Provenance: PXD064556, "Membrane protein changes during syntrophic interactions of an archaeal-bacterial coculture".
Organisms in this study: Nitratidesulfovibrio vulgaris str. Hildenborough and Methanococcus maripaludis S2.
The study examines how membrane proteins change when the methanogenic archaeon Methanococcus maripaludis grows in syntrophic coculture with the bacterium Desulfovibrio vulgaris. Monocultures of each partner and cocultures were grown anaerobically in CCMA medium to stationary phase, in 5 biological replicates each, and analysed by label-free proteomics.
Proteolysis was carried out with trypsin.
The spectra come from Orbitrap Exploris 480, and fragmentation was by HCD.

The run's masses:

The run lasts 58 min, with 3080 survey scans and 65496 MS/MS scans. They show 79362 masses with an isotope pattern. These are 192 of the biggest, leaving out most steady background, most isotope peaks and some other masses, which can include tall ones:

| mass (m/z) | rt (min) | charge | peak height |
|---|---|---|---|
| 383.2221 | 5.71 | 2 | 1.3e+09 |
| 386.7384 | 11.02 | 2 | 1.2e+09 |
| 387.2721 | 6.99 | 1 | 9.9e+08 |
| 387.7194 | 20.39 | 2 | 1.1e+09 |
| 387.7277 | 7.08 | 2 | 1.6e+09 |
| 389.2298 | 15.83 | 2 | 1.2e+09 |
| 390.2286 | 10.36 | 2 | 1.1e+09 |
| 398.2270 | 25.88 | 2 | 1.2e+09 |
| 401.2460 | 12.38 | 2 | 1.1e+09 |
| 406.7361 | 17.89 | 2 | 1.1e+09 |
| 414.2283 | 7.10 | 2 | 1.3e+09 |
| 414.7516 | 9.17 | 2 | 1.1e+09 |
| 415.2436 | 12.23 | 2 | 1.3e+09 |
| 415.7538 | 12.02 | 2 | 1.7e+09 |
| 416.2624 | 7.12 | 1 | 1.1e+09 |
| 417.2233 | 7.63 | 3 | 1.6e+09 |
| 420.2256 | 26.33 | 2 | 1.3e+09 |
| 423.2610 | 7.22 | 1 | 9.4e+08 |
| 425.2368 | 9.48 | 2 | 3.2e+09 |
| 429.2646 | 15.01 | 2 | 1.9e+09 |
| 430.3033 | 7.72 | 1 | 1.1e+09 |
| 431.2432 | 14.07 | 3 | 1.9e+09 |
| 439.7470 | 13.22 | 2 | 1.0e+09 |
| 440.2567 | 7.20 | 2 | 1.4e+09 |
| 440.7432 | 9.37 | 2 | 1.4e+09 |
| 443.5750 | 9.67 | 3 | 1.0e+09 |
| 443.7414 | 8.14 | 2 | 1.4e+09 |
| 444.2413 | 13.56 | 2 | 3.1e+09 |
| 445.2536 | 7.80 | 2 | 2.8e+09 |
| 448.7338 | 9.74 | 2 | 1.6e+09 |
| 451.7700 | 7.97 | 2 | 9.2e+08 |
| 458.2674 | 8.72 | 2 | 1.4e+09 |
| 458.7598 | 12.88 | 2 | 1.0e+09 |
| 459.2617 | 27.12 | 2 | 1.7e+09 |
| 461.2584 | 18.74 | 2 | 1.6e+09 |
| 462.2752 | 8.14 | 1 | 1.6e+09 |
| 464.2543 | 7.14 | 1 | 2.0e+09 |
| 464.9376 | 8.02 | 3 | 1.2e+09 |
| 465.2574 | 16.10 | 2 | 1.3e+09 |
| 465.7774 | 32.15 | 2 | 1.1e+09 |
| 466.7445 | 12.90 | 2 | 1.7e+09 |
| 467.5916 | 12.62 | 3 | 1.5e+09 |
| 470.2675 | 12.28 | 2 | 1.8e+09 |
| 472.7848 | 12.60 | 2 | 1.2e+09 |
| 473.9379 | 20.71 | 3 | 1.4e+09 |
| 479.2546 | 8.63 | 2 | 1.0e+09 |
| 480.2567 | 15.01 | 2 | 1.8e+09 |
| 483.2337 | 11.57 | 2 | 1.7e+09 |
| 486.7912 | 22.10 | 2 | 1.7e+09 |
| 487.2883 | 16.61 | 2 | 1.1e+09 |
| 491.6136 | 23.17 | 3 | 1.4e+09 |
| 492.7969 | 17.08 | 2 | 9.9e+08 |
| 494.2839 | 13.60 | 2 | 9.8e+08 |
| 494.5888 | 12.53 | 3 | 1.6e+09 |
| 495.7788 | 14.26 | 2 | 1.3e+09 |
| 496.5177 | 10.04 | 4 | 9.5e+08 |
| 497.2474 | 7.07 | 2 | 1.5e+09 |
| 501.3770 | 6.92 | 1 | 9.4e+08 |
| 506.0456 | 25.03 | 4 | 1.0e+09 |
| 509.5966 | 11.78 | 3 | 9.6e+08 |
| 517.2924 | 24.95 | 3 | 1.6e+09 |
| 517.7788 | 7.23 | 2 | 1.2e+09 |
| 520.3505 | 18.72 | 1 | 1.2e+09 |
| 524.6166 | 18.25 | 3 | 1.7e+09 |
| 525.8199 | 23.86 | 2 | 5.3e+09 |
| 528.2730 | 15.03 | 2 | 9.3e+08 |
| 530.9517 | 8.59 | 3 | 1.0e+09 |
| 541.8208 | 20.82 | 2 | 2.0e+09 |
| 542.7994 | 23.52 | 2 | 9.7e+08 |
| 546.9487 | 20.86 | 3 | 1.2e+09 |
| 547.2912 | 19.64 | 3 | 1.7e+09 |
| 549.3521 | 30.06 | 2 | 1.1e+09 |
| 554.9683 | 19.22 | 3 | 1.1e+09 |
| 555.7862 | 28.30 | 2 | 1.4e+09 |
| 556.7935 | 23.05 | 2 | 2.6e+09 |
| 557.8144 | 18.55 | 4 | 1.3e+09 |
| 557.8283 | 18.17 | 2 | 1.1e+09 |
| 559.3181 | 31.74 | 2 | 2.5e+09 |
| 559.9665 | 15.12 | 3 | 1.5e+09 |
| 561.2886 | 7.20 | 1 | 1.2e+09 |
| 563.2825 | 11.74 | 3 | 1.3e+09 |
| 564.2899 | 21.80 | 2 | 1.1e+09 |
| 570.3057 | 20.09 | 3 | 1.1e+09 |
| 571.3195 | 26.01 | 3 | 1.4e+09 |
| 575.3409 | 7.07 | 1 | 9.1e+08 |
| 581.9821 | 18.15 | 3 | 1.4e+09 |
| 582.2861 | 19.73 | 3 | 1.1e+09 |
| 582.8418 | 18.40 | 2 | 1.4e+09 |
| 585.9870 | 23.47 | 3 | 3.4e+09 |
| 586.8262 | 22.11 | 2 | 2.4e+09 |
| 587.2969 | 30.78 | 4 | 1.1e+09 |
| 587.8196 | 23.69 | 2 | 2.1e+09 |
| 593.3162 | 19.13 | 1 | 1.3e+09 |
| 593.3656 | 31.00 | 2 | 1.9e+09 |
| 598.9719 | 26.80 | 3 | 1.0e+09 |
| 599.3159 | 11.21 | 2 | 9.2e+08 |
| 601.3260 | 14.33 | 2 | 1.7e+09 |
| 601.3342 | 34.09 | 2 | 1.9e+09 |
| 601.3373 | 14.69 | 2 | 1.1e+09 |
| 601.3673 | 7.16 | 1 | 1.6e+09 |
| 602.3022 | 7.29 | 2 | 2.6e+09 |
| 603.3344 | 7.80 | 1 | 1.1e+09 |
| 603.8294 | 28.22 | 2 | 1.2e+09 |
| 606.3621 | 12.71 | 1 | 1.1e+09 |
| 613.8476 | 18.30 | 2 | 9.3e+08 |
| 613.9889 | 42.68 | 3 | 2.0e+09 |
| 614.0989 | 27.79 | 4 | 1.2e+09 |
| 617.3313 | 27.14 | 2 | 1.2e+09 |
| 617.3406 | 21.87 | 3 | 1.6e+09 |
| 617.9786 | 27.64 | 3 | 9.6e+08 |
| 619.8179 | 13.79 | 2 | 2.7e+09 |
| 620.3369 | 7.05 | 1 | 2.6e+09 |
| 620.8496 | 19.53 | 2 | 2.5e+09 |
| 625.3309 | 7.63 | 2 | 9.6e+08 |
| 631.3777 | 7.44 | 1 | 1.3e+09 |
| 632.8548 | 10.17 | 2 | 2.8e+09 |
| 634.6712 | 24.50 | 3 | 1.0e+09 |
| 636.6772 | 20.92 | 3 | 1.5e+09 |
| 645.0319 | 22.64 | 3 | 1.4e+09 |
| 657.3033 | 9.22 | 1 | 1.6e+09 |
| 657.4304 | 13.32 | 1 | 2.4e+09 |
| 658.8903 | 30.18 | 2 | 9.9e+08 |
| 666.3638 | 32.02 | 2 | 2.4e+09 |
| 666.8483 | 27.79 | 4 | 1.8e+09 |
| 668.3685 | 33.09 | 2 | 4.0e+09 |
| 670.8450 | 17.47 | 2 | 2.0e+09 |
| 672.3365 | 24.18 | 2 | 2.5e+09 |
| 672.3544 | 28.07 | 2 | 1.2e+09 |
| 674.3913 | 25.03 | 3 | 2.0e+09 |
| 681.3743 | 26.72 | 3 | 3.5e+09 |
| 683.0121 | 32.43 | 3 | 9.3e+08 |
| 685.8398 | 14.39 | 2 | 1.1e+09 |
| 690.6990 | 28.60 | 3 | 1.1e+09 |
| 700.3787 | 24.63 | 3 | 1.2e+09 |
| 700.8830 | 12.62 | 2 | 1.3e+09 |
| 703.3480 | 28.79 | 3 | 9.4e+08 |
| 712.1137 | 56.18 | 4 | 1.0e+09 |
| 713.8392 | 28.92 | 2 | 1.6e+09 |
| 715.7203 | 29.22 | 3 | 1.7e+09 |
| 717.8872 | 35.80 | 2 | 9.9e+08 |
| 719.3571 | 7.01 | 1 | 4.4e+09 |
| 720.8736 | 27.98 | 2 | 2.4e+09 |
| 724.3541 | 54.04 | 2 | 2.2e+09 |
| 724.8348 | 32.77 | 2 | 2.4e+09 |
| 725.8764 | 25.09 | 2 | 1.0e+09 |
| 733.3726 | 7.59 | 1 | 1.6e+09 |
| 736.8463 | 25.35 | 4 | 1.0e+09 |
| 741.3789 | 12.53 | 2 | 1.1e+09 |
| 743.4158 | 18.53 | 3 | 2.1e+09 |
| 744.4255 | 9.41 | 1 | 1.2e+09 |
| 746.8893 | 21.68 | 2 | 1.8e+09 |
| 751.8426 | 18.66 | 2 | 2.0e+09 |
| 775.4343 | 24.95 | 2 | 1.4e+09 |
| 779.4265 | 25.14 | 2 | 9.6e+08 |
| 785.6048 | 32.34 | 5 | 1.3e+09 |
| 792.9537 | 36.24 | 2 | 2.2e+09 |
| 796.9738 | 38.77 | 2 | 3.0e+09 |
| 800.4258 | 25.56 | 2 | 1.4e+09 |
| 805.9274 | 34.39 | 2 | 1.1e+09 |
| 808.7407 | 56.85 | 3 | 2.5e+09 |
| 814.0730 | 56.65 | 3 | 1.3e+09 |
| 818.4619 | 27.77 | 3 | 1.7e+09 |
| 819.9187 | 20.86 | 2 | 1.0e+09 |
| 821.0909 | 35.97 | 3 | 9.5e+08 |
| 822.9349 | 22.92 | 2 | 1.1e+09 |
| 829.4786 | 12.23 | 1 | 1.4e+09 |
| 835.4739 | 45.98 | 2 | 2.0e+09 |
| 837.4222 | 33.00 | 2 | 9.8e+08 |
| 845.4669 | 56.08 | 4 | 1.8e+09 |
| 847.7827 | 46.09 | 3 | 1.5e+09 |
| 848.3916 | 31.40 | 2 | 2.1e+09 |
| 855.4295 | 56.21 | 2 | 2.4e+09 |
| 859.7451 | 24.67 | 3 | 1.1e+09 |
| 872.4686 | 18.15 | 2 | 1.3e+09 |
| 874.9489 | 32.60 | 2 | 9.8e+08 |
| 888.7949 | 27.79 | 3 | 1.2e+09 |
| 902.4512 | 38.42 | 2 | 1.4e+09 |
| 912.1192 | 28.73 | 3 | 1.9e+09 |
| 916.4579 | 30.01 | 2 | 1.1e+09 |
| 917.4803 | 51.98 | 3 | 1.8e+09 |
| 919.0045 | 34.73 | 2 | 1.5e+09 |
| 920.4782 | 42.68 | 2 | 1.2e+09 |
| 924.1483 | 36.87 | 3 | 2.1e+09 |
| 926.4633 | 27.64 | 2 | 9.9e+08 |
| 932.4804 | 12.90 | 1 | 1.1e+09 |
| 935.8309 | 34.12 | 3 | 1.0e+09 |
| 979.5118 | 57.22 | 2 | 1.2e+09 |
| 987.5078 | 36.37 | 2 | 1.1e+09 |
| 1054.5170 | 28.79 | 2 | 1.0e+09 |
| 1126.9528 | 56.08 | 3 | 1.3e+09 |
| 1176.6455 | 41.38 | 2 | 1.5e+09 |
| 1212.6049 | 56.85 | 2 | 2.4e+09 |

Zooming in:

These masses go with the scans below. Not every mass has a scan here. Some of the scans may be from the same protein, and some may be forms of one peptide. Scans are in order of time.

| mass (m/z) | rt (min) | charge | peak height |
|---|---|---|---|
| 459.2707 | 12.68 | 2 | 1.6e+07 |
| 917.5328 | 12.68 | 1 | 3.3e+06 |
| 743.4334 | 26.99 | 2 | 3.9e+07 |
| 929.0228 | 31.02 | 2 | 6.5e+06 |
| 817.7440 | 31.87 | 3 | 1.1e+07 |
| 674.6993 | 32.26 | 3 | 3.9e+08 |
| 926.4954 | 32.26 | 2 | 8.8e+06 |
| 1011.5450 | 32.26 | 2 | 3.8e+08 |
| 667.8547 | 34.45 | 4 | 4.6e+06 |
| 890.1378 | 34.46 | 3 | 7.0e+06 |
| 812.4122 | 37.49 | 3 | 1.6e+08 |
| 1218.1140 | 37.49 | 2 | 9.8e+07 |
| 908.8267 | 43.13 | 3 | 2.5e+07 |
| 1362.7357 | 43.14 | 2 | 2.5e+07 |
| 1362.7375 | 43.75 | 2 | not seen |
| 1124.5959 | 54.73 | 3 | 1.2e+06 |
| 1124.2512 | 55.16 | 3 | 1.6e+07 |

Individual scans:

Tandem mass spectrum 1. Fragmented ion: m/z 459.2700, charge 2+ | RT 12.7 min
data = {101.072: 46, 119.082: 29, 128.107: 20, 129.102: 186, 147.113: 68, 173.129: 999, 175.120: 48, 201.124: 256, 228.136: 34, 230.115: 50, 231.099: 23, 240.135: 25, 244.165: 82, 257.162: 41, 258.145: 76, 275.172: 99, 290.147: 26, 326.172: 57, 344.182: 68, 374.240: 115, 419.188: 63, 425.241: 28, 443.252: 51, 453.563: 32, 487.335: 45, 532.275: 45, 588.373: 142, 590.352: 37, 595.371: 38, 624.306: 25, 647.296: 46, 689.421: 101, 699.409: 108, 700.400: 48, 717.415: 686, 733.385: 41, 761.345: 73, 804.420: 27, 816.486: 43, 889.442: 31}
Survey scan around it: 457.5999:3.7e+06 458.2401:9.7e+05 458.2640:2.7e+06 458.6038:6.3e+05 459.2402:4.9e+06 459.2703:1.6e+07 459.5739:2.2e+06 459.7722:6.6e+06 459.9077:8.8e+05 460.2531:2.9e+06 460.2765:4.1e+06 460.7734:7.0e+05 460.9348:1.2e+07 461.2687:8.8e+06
Top candidate: TVETIVQK
Est. probability: 99%
Fragment ions: immonium Q = 101.07, y1-H2O = 129.10, y1 = 147.11, a2 = 173.13, b2 = 201.12, int. VQ = 228.14, int. ET = 231.10, y4²⁺ = 244.17, y2-H2O = 257.16, y2-NH3 = 258.15, y2 = 275.17, int. ETI-H2O = 326.17, int. ETI = 344.18, y3 = 374.24, int. VETI = 443.25, y5 = 588.37, y6-H2O = 699.41, y6 = 717.42, y7 = 816.49

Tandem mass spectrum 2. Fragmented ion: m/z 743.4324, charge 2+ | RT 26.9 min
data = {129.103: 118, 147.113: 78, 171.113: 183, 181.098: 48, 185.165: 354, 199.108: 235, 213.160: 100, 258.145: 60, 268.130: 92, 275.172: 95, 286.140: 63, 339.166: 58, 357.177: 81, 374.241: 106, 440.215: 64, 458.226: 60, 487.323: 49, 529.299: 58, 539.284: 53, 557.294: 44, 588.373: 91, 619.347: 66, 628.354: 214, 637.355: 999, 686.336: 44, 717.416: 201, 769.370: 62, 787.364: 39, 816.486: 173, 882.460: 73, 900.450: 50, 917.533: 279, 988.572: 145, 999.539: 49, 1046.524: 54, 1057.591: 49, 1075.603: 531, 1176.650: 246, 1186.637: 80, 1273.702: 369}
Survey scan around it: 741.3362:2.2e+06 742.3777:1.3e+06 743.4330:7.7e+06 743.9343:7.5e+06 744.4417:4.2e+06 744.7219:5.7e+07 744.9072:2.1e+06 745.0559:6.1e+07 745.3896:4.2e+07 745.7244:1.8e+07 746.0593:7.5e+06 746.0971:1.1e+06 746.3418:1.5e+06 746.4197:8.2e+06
Compared with scan 1, this peptide measures about 568.32 Da heavier. The peaks in common include scan 1's y1, y2, y3, y5, y6 and y7.
Top candidate: VIPTSATVETIVQK
Est. probability: 99%
Fragment ions: y1-H2O = 129.10, y1 = 147.11, int. PT-CO = 171.11, int. PT-H2O = 181.10, a2 = 185.17, int. PT = 199.11, b2 = 213.16, y2-NH3 = 258.15, int. PTS-H2O = 268.13, y2 = 275.17, int. PTS = 286.14, int. PTSA = 357.18, y3 = 374.24, int. PTSAT = 458.23, y4 = 487.32, y10-H2O²⁺ = 529.30, int. PTSATV = 557.29, y5 = 588.37, y12-H2O²⁺ = 628.35, y12²⁺ = 637.36, y6 = 717.42, y7 = 816.49, y8 = 917.53, y9 = 988.57, b10 = 999.54, y10-H2O = 1057.59, y10 = 1075.60, y11 = 1176.65, y12 = 1273.70

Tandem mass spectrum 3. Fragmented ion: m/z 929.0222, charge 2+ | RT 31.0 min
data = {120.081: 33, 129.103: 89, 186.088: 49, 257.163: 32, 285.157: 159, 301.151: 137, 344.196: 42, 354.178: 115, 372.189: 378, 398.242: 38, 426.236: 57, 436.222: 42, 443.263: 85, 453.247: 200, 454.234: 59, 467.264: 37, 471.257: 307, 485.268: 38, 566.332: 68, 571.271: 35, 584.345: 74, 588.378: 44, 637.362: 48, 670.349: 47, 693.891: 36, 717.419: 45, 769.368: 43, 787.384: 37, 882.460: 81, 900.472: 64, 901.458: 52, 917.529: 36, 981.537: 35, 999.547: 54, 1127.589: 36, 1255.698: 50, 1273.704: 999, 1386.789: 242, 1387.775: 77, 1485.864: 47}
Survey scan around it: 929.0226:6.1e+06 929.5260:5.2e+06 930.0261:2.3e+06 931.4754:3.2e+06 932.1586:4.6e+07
Compared with scan 2, the neutral mass is about 371.18 Da heavier. Recurring here: scan 2's y5, y6, y8, y12 and y12²⁺. Moved by the same mass: scan 2's b2 to 584.35 (b6 here).
Top candidate: SVNAVIPTSATVETIVQK
Est. probability: 90%
Fragment ions: y1-H2O = 129.10, int. NA = 186.09, y2-H2O = 257.16, int. VNA = 285.16, b3 = 301.15, a4 = 344.20, b4-H2O = 354.18, b4 = 372.19, int. NAVI = 398.24, a5 = 443.26, b5-H2O = 453.25, b5-NH3 = 454.23, b5 = 471.26, b6-H2O = 566.33, b6 = 584.35, y5 = 588.38, y12²⁺ = 637.36, y13²⁺ = 693.89, y6 = 717.42, y8 = 917.53, y12-H2O = 1255.70, y12 = 1273.70, y13 = 1386.79, y14 = 1485.86

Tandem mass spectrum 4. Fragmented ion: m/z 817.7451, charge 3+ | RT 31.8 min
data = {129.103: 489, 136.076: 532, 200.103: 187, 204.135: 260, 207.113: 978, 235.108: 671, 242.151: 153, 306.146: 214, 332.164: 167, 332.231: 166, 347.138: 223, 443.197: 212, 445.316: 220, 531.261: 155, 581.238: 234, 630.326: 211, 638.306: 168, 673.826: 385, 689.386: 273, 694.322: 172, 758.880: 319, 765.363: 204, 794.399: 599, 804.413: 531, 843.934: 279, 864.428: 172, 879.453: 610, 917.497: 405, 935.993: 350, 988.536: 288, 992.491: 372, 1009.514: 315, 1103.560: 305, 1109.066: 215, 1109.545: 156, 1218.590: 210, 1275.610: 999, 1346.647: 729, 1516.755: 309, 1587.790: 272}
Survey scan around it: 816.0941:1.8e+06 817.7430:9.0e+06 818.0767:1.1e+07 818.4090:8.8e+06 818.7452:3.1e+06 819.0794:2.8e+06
Top candidate: AYAQM(ox)IAVAGLAGDDALDEDLKGK
Est. probability: 99%
Fragment ions: y1-H2O = 129.10, immonium Y = 136.08, int. AQ = 200.10, y2 = 204.14, a2 = 207.11, b2 = 235.11, int. AVA = 242.15, b3 = 306.15, int. M(ox)IA = 332.16, y3 = 332.23, int. AQM(ox) = 347.14, y4 = 445.32, b5 = 581.24, b6-CH4SO = 630.33, y12²⁺ = 638.31, y13²⁺ = 673.83, y6 = 689.39, b6 = 694.32, y15²⁺ = 758.88, b7 = 765.36, y16²⁺ = 794.40, y7 = 804.41, y17²⁺ = 843.93, b8 = 864.43, y18²⁺ = 879.45, y8 = 917.50, y19²⁺ = 935.99, y9 = 988.54, b10 = 992.49, y20²⁺ = 1009.51, y10 = 1103.56, y22²⁺ = 1109.07, y11 = 1218.59, y12 = 1275.61, y13 = 1346.65, y15 = 1516.76, y16 = 1587.79

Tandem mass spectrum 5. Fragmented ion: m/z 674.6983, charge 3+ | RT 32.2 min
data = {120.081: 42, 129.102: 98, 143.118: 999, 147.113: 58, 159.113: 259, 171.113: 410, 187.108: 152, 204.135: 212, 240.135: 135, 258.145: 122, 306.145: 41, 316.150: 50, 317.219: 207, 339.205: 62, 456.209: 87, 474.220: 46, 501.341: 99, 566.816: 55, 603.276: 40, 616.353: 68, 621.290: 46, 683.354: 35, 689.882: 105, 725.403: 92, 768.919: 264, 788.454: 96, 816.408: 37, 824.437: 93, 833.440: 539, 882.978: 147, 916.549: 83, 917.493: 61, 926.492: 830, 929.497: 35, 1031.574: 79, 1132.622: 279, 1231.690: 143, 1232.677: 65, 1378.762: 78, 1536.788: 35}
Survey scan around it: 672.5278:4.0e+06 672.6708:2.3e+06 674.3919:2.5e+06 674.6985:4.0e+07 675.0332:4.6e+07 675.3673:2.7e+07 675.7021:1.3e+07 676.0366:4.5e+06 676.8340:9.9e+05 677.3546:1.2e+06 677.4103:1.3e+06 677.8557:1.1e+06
Top candidate: AVSVESAFVTDKTADAILGK
Est. probability: 99%
Fragment ions: immonium F = 120.08, y1-H2O = 129.10, a2 = 143.12, y1 = 147.11, y3²⁺ = 159.11, b2 = 171.11, y2-NH3 = 187.11, y2 = 204.14, b3-H2O = 240.14, b3 = 258.15, int. SAF = 306.15, int. SVE = 316.15, y3 = 317.22, b4-H2O = 339.21, y5 = 501.34, y11²⁺ = 566.82, y12²⁺ = 616.35, y13²⁺ = 689.88, y14²⁺ = 725.40, y15²⁺ = 768.92, y8 = 788.45, y16-H2O²⁺ = 824.44, y16²⁺ = 833.44, y17²⁺ = 882.98, y9 = 916.55, y18-H2O²⁺ = 917.49, y18²⁺ = 926.49, y10 = 1031.57, y11 = 1132.62, y12 = 1231.69, y13 = 1378.76

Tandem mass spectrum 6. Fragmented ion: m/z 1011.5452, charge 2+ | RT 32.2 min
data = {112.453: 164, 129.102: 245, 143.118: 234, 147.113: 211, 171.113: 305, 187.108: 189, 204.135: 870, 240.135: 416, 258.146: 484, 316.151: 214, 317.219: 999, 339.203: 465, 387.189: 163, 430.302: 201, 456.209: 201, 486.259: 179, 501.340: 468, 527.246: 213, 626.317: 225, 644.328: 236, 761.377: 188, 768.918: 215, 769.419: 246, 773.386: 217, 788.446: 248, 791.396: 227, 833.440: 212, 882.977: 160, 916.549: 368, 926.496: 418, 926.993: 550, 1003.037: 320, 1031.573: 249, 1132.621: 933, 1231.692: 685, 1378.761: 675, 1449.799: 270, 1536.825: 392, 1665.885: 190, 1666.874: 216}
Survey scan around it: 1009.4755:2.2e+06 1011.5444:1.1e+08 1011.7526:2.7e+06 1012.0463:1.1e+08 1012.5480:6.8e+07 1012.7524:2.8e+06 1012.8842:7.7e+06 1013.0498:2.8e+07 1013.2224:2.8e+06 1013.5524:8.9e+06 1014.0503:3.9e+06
Same neutral mass as scan 5, at another charge and at about the same time. Shared peaks include scan 5's y10, y11, y12, y13, y15²⁺, y16²⁺, y17²⁺ and y18²⁺.
Top candidate: AVSVESAFVTDKTADAILGK
Est. probability: 99%
Fragment ions: y1-H2O = 129.10, a2 = 143.12, y1 = 147.11, b2 = 171.11, y2-NH3 = 187.11, y2 = 204.14, b3-H2O = 240.14, b3 = 258.15, int. SVE = 316.15, y3 = 317.22, b4-H2O = 339.20, int. VESA = 387.19, y4 = 430.30, b5 = 486.26, y5 = 501.34, b7-H2O = 626.32, b7 = 644.33, b15²⁺ = 761.38, y15²⁺ = 768.92, y15²⁺ iso1 = 769.42, b8-H2O = 773.39, y8 = 788.45, b8 = 791.40, y16²⁺ = 833.44, y17²⁺ = 882.98, y9 = 916.55, y18²⁺ = 926.50, y18²⁺ iso1 = 926.99, parent-NH3²⁺ = 1003.04, y10 = 1031.57, y11 = 1132.62, y12 = 1231.69, y13 = 1378.76, y14 = 1449.80, y15 = 1536.83, y16 = 1665.89

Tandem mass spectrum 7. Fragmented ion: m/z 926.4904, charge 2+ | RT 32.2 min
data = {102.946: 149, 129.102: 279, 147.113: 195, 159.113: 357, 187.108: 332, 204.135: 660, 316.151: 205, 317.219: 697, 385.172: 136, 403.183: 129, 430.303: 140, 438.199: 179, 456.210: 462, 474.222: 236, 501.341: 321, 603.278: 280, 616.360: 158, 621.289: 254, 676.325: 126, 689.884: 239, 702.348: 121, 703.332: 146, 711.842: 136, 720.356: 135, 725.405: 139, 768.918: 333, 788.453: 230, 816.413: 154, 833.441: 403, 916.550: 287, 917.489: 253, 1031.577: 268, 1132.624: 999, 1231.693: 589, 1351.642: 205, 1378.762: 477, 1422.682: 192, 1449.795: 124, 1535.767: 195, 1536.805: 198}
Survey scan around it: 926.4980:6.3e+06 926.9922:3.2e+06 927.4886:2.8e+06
Relative to scan 5, the neutral mass is about 170.11 Da lighter. The two peak together, so the shorter may have broken off the longer in the ion source. Recurring here: scan 5's y10, y11, y12, y13, y13²⁺, y14²⁺, y15²⁺ and y16²⁺.
Top candidate: SVESAFVTDKTADAILGK
Est. probability: 99%
Fragment ions: y1-H2O = 129.10, y1 = 147.11, a2 = 159.11, b2 = 187.11, y2 = 204.14, b3 = 316.15, y3 = 317.22, b4-H2O = 385.17, b4 = 403.18, y4 = 430.30, b5-H2O = 456.21, b5 = 474.22, y5 = 501.34, b6-H2O = 603.28, b6 = 621.29, b13²⁺ = 676.33, y13²⁺ = 689.88, b7-H2O = 702.35, b14-NH3²⁺ = 703.33, b14²⁺ = 711.84, b7 = 720.36, y14²⁺ = 725.41, y15²⁺ = 768.92, y8 = 788.45, b16-NH3²⁺ = 816.41, y16²⁺ = 833.44, y9 = 916.55, parent-H2O²⁺ = 917.49, y10 = 1031.58, y11 = 1132.62, y12 = 1231.69, b13 = 1351.64, y13 = 1378.76, b14 = 1422.68, y14 = 1449.80, b15 = 1535.77

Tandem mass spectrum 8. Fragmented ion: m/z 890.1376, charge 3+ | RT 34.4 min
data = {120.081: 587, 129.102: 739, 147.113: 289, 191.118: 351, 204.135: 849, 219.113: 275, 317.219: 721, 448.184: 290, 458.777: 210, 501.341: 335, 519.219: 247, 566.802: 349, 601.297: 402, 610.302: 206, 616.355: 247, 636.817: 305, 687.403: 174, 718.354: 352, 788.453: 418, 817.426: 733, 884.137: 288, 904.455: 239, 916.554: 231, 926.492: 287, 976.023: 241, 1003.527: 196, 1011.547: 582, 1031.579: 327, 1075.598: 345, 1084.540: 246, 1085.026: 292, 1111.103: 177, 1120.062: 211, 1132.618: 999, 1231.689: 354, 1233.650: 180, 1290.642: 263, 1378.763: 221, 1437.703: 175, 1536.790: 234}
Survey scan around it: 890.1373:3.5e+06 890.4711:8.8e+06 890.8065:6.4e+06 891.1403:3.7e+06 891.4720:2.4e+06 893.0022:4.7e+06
Compared with scan 6, the neutral mass is about 646.32 Da heavier. Shared peaks include scan 6's y5, y8, y9, y10, y11, y12, y13 and y18²⁺. Shifted by that mass, divided by the ion's charge: that scan's b2 to 817.43 (b8 here), b3 to 904.46 (b9 here), b7 to 1290.64 (b13 here), b8 to 1437.70 (b14 here), b15²⁺ to 1084.54 (b21²⁺ here).
Top candidate: AFNDAKAVSVESAFVTDKTADAILGK
Est. probability: 99%
Fragment ions: immonium F = 120.08, y1-H2O = 129.10, y1 = 147.11, a2 = 191.12, y2 = 204.14, b2 = 219.11, y3 = 317.22, b4 = 448.18, y9²⁺ = 458.78, y5 = 501.34, b5 = 519.22, b12-H2O²⁺ = 601.30, b12²⁺ = 610.30, b13-H2O²⁺ = 636.82, y7 = 687.40, b7 = 718.35, y8 = 788.45, b8 = 817.43, parent-H2O³⁺ = 884.14, b9 = 904.46, y9 = 916.55, y18²⁺ = 926.49, y19²⁺ = 976.02, b10 = 1003.53, y20²⁺ = 1011.55, y10 = 1031.58, y21²⁺ = 1075.60, b21²⁺ = 1084.54, y22²⁺ = 1111.10, b22²⁺ = 1120.06, y11 = 1132.62, y12 = 1231.69, b13 = 1290.64, y13 = 1378.76, b14 = 1437.70, b15 = 1536.79

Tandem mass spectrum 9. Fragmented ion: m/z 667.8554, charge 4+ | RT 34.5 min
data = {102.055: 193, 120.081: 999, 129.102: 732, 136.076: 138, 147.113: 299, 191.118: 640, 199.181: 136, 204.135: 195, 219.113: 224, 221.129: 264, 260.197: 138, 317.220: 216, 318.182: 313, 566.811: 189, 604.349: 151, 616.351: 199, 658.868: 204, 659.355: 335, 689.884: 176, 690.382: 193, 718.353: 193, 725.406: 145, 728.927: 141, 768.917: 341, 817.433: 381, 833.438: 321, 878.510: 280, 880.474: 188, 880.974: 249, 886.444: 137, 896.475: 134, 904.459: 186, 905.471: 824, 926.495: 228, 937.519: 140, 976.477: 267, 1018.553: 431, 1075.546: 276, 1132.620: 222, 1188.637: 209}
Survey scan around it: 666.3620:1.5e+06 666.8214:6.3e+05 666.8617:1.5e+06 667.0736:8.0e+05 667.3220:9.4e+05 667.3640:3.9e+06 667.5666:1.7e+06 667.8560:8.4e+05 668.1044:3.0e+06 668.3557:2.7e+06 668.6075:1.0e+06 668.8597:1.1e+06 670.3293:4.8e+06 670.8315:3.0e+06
Same neutral mass as scan 8, in a different charge state and at about the same time. Recurring here: scan 8's b7, b8, b9, y1, y2, y3, y11 and y18²⁺.
Top candidate: AFNDAKAVSVESAFVTDKTADAILGK
Est. probability: 99%
Fragment ions: immonium E = 102.06, immonium F = 120.08, y1-H2O = 129.10, y1 = 147.11, a2 = 191.12, y2 = 204.14, b2 = 219.11, y3 = 317.22, int. AFV = 318.18, y11²⁺ = 566.81, y12²⁺ = 616.35, y13²⁺ = 689.88, y13²⁺ iso1 = 690.38, b7 = 718.35, y14²⁺ = 725.41, y15²⁺ = 768.92, b8 = 817.43, y16²⁺ = 833.44, b9-H2O = 886.44, b9 = 904.46, y18²⁺ = 926.50, y11 = 1132.62

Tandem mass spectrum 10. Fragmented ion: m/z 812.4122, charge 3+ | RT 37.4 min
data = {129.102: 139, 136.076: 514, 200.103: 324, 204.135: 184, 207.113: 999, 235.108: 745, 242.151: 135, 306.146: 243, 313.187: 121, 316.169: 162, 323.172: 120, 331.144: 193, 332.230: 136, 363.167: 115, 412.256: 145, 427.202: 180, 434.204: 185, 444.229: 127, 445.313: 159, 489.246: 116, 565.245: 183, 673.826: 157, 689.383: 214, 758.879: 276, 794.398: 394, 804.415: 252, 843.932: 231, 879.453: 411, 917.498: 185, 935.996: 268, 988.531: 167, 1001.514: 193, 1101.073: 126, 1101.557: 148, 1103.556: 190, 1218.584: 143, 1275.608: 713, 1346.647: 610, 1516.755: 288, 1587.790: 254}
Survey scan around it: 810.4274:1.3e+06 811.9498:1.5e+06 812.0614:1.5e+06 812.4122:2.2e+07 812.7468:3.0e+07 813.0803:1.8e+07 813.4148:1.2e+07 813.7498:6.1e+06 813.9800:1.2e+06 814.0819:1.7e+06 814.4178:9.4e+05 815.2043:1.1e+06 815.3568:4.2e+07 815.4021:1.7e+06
Compared with scan 4, the neutral mass is about 16.00 Da lighter. Shared peaks include that scan's y13²⁺, y15, y15²⁺, y16, y16²⁺, y17²⁺, y18²⁺ and y19²⁺. Shifted by that mass, divided by the ion's charge: that scan's b5 to 565.25, y20²⁺ to 1001.51, y22²⁺ to 1101.07.
Top candidate: AYAQMIAVAGLAGDDALDEDLKGK
Est. probability: 99%
Fragment ions: y1-H2O = 129.10, immonium Y = 136.08, int. AQ = 200.10, y2 = 204.14, a2 = 207.11, b2 = 235.11, int. AVA = 242.15, b3 = 306.15, int. AGLA = 313.19, int. MIA = 316.17, int. AQM = 331.14, y3 = 332.23, int. YAQ = 363.17, b4 = 434.20, int. AQMI = 444.23, y4 = 445.31, b5 = 565.25, y13²⁺ = 673.83, y6 = 689.38, y15²⁺ = 758.88, y16²⁺ = 794.40, y7 = 804.42, y17²⁺ = 843.93, y18²⁺ = 879.45, y8 = 917.50, y19²⁺ = 936.00, y9 = 988.53, y20²⁺ = 1001.51, y22²⁺ = 1101.07, y10 = 1103.56, y11 = 1218.58, y12 = 1275.61, y13 = 1346.65, y15 = 1516.76, y16 = 1587.79

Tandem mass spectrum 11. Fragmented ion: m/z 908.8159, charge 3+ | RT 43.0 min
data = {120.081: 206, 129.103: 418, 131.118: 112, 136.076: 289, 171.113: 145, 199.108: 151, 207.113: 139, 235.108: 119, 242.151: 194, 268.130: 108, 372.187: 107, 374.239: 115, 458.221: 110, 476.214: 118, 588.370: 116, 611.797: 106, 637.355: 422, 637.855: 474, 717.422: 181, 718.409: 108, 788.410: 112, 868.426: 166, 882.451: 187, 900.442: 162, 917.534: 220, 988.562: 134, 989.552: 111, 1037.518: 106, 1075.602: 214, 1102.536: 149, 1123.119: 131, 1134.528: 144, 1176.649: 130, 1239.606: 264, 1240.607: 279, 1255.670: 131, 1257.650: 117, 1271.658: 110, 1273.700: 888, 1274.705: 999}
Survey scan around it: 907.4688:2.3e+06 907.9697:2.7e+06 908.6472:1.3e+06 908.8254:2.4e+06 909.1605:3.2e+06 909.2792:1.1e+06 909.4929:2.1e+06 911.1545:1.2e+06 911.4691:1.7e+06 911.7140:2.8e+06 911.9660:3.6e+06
Compared with scan 3, the neutral mass is about 867.40 Da heavier. The peaks in common include scan 3's y5, y6, y8, y12 and y12²⁺. Moved by the same mass: that scan's b4 to 1239.61 (b12 here).
Top candidate: AYTSAFNLSVNAVIPTSATVETIVQK
Est. probability: 90%
Fragment ions: immonium F = 120.08, y1-H2O = 129.10, immonium Y = 136.08, int. AV = 171.11, int. PT = 199.11, a2 = 207.11, b2 = 235.11, int. SVNA = 372.19, y3 = 374.24, b5-H2O = 476.21, y5 = 588.37, y12²⁺ = 637.36, y12²⁺ iso1 = 637.86, y6 = 717.42, b8 = 868.43, y8 = 917.53, y9 = 988.56, y10 = 1075.60, y11 = 1176.65, b12 = 1239.61, b12 iso1 = 1240.61, y12 = 1273.70, y12 iso1 = 1274.71

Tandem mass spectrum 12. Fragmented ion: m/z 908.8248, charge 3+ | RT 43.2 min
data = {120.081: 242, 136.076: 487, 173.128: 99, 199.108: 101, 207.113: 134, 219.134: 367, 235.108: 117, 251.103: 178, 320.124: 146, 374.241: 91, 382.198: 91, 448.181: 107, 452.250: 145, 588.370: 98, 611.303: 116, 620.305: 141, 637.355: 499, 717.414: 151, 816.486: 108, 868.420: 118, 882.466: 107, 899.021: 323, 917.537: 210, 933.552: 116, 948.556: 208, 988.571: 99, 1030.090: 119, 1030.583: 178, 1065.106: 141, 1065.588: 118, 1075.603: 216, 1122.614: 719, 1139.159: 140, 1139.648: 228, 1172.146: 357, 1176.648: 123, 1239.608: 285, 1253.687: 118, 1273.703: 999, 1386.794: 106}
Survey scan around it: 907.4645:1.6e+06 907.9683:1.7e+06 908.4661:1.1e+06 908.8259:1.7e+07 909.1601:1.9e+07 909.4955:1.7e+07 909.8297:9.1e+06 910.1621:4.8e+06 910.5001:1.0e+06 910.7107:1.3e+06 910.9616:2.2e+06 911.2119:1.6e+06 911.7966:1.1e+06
The same precursor as scan 11 and at about the same time. Shared peaks include scan 11's y5, y6, y8, y9, y10, y11, y12 and y12²⁺.
Top candidate: AYTSAFNLSVNAVIPTSATVETIVQK
Est. probability: 99%
Fragment ions: immonium F = 120.08, immonium Y = 136.08, int. PT = 199.11, a2 = 207.11, b2 = 235.11, y3 = 374.24, y5 = 588.37, y12²⁺ = 637.36, y6 = 717.41, y7 = 816.49, b8 = 868.42, y8 = 917.54, y9 = 988.57, y10 = 1075.60, y11 = 1176.65, b12 = 1239.61, y12 = 1273.70, y13 = 1386.79

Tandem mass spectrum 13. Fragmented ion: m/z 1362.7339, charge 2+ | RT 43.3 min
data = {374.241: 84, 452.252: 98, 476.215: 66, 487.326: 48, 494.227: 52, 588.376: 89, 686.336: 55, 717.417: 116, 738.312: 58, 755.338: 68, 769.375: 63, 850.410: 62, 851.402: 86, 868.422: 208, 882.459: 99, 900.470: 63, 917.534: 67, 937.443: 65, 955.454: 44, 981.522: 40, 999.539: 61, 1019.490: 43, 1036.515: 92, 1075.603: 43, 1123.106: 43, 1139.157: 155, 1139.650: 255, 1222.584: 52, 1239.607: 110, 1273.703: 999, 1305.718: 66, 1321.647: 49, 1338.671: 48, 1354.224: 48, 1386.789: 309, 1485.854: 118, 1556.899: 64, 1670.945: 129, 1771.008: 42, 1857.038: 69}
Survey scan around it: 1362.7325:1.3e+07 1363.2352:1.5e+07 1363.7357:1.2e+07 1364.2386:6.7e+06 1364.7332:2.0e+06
The same neutral mass as scan 12, in a different charge state and at about the same time. Recurring here: that scan's b12, y3, y5, y6, y8, y10, y12 and y13.
Top candidate: AYTSAFNLSVNAVIPTSATVETIVQK
Est. probability: 99%
Fragment ions: y3 = 374.24, b5-H2O = 476.22, y4 = 487.33, b5 = 494.23, y5 = 588.38, y6 = 717.42, b7-NH3 = 738.31, b7 = 755.34, b8-H2O = 850.41, b8-NH3 = 851.40, b8 = 868.42, y8 = 917.53, b9-H2O = 937.44, b9 = 955.45, b10-H2O = 1036.52, y10 = 1075.60, b12-NH3 = 1222.58, b12 = 1239.61, y12 = 1273.70, b13-NH3 = 1321.65, b13 = 1338.67, parent-NH3²⁺ = 1354.22, y13 = 1386.79, y14 = 1485.85, y15 = 1556.90, y16 = 1670.95, y18 = 1857.04

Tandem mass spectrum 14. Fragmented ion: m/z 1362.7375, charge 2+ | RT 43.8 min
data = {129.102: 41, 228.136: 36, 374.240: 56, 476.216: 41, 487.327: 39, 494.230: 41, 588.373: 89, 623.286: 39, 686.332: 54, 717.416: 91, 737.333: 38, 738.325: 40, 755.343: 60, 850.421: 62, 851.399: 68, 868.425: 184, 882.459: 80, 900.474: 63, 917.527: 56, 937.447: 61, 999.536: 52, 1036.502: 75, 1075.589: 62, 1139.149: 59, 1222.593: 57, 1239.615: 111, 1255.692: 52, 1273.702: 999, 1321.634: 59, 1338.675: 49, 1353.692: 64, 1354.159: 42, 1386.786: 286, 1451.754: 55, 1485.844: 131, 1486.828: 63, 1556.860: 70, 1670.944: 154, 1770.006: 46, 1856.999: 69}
Same precursor as scan 13 and at about the same time. Shared peaks include scan 13's y6, y8, y10, y12, y13, y14, y16 and y18.
Top candidate: AYTSAFNLSVNAVIPTSATVETIVQK
Est. probability: 99%
Fragment ions: y1-H2O = 129.10, int. NL = 228.14, y3 = 374.24, b5-H2O = 476.22, y4 = 487.33, b5 = 494.23, y5 = 588.37, b6-H2O = 623.29, y6 = 717.42, b7-H2O = 737.33, b7 = 755.34, b8-H2O = 850.42, b8-NH3 = 851.40, b8 = 868.43, y8 = 917.53, b9-H2O = 937.45, b10-H2O = 1036.50, y10 = 1075.59, b12-NH3 = 1222.59, b12 = 1239.62, y12-H2O = 1255.69, y12 = 1273.70, b13-NH3 = 1321.63, b13 = 1338.68, y13 = 1386.79, b14 = 1451.75, y14 = 1485.84, y15 = 1556.86, y16 = 1670.94, y17 = 1770.01, y18 = 1857.00

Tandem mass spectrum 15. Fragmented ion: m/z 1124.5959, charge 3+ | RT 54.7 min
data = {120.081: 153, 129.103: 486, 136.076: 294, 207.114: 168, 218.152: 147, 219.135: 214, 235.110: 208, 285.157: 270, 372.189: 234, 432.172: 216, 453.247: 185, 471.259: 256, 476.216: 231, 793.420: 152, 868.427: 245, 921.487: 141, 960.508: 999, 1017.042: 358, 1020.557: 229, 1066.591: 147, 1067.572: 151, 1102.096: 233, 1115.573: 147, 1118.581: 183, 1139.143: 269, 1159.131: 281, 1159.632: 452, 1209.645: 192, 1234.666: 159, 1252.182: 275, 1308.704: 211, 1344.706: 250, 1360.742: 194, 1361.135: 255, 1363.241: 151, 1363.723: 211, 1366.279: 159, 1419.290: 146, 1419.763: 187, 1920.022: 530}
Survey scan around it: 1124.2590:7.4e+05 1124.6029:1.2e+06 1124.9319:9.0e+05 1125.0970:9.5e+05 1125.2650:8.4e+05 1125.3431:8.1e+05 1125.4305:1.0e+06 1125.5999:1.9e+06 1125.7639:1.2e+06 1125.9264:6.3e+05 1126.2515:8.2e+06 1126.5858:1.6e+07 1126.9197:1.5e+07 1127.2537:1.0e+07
Top candidate: AYTSAFNLSVNAVIPTSATVETIVQKAFNDAK isolated at M+1
Est. probability: 90%
Fragment ions: immonium F = 120.08, y1-H2O = 129.10, immonium Y = 136.08, a2 = 207.11, y2 = 218.15, b2 = 235.11, int. VNA = 285.16, int. SVNA = 372.19, b5-H2O = 476.22, y7 = 793.42, b8 = 868.43, y8 = 921.49, y18²⁺ = 960.51, y19²⁺ = 1017.04, y9 = 1020.56, y20²⁺ = 1066.59, y21²⁺ = 1102.10, parent-NH3³⁺ = 1118.58, y22²⁺ = 1159.13, y22²⁺ iso1 = 1159.63, y24²⁺ = 1252.18, b26-H2O²⁺ = 1344.71, y12 = 1363.72, y18 = 1920.02

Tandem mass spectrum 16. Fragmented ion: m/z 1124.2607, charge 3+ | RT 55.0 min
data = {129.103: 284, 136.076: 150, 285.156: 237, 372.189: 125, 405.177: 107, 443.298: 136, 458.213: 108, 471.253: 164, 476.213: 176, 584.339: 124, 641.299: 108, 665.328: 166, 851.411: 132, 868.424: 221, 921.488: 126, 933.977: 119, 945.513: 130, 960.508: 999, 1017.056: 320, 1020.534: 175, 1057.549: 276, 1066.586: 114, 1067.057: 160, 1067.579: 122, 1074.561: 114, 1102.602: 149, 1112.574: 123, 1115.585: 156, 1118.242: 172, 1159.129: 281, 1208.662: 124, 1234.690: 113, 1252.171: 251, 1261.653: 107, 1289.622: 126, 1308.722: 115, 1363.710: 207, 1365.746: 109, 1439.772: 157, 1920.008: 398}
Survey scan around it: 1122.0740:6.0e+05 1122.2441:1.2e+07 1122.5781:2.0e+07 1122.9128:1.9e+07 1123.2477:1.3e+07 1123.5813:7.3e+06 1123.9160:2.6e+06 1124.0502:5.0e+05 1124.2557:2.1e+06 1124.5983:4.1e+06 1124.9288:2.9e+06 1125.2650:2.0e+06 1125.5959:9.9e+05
Compared with scan 14, the neutral mass is about 646.30 Da heavier. Recurring here: scan 14's b8. Moved by the same mass: scan 14's y3 to 1020.53 (y9 here), y5 to 1234.69 (y11 here), y6 to 1363.71 (y12 here), y12 to 1920.01 (y18 here).
Top candidate: AYTSAFNLSVNAVIPTSATVETIVQKAFNDAK
Est. probability: 90%
Fragment ions: y1-H2O = 129.10, immonium Y = 136.08, int. VNA = 285.16, int. SVNA = 372.19, b4-H2O = 405.18, b5-H2O = 476.21, b6 = 641.30, y6 = 665.33, b8 = 868.42, y8 = 921.49, y18²⁺ = 960.51, y19²⁺ = 1017.06, y9 = 1020.53, y20²⁺ = 1066.59, parent-H2O³⁺ = 1118.24, y22²⁺ = 1159.13, y23²⁺ = 1208.66, y11 = 1234.69, y24²⁺ = 1252.17, y25²⁺ = 1308.72, y12 = 1363.71, y26²⁺ = 1365.75, y18 = 1920.01

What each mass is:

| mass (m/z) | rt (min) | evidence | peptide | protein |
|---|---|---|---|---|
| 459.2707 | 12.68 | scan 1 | TVETIVQK | rpl10 |
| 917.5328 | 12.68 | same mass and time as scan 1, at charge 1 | TVETIVQK | rpl10 |
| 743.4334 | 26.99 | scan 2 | VIPTSATVETIVQK | rpl10 |
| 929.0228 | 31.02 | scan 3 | SVNAVIPTSATVETIVQK | rpl10 |
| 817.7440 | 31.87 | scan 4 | AYAQM(ox)IAVAGLAGDDALDEDLKGK | rpl10 |
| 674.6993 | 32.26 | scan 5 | AVSVESAFVTDKTADAILGK | rpl10 |
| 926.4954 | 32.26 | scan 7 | SVESAFVTDKTADAILGK | rpl10 |
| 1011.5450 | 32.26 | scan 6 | AVSVESAFVTDKTADAILGK | rpl10 |
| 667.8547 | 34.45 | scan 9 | AFNDAKAVSVESAFVTDKTADAILGK | rpl10 |
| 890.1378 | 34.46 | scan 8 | AFNDAKAVSVESAFVTDKTADAILGK | rpl10 |
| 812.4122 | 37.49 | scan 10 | AYAQMIAVAGLAGDDALDEDLKGK | rpl10 |
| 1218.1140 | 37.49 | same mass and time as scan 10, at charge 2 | AYAQMIAVAGLAGDDALDEDLKGK | rpl10 |
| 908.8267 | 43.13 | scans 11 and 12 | AYTSAFNLSVNAVIPTSATVETIVQK | rpl10 |
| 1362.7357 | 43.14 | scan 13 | AYTSAFNLSVNAVIPTSATVETIVQK | rpl10 |
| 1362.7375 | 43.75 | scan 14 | AYTSAFNLSVNAVIPTSATVETIVQK | rpl10 |
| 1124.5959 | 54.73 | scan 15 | AYTSAFNLSVNAVIPTSATVETIVQKAFNDAK isolated at M+1 | rpl10 |
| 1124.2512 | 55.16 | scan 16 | AYTSAFNLSVNAVIPTSATVETIVQKAFNDAK | rpl10 |

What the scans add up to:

- Scans 1, 2, 3, 4, 5, 6, 7, 8, 9, 10, 11, 12, 13, 14, 15 and 16: 9 peptides of Large ribosomal subunit protein uL10 (rpl10, Q6M0L1). These scans cover residues 225-300 of its 335 residues.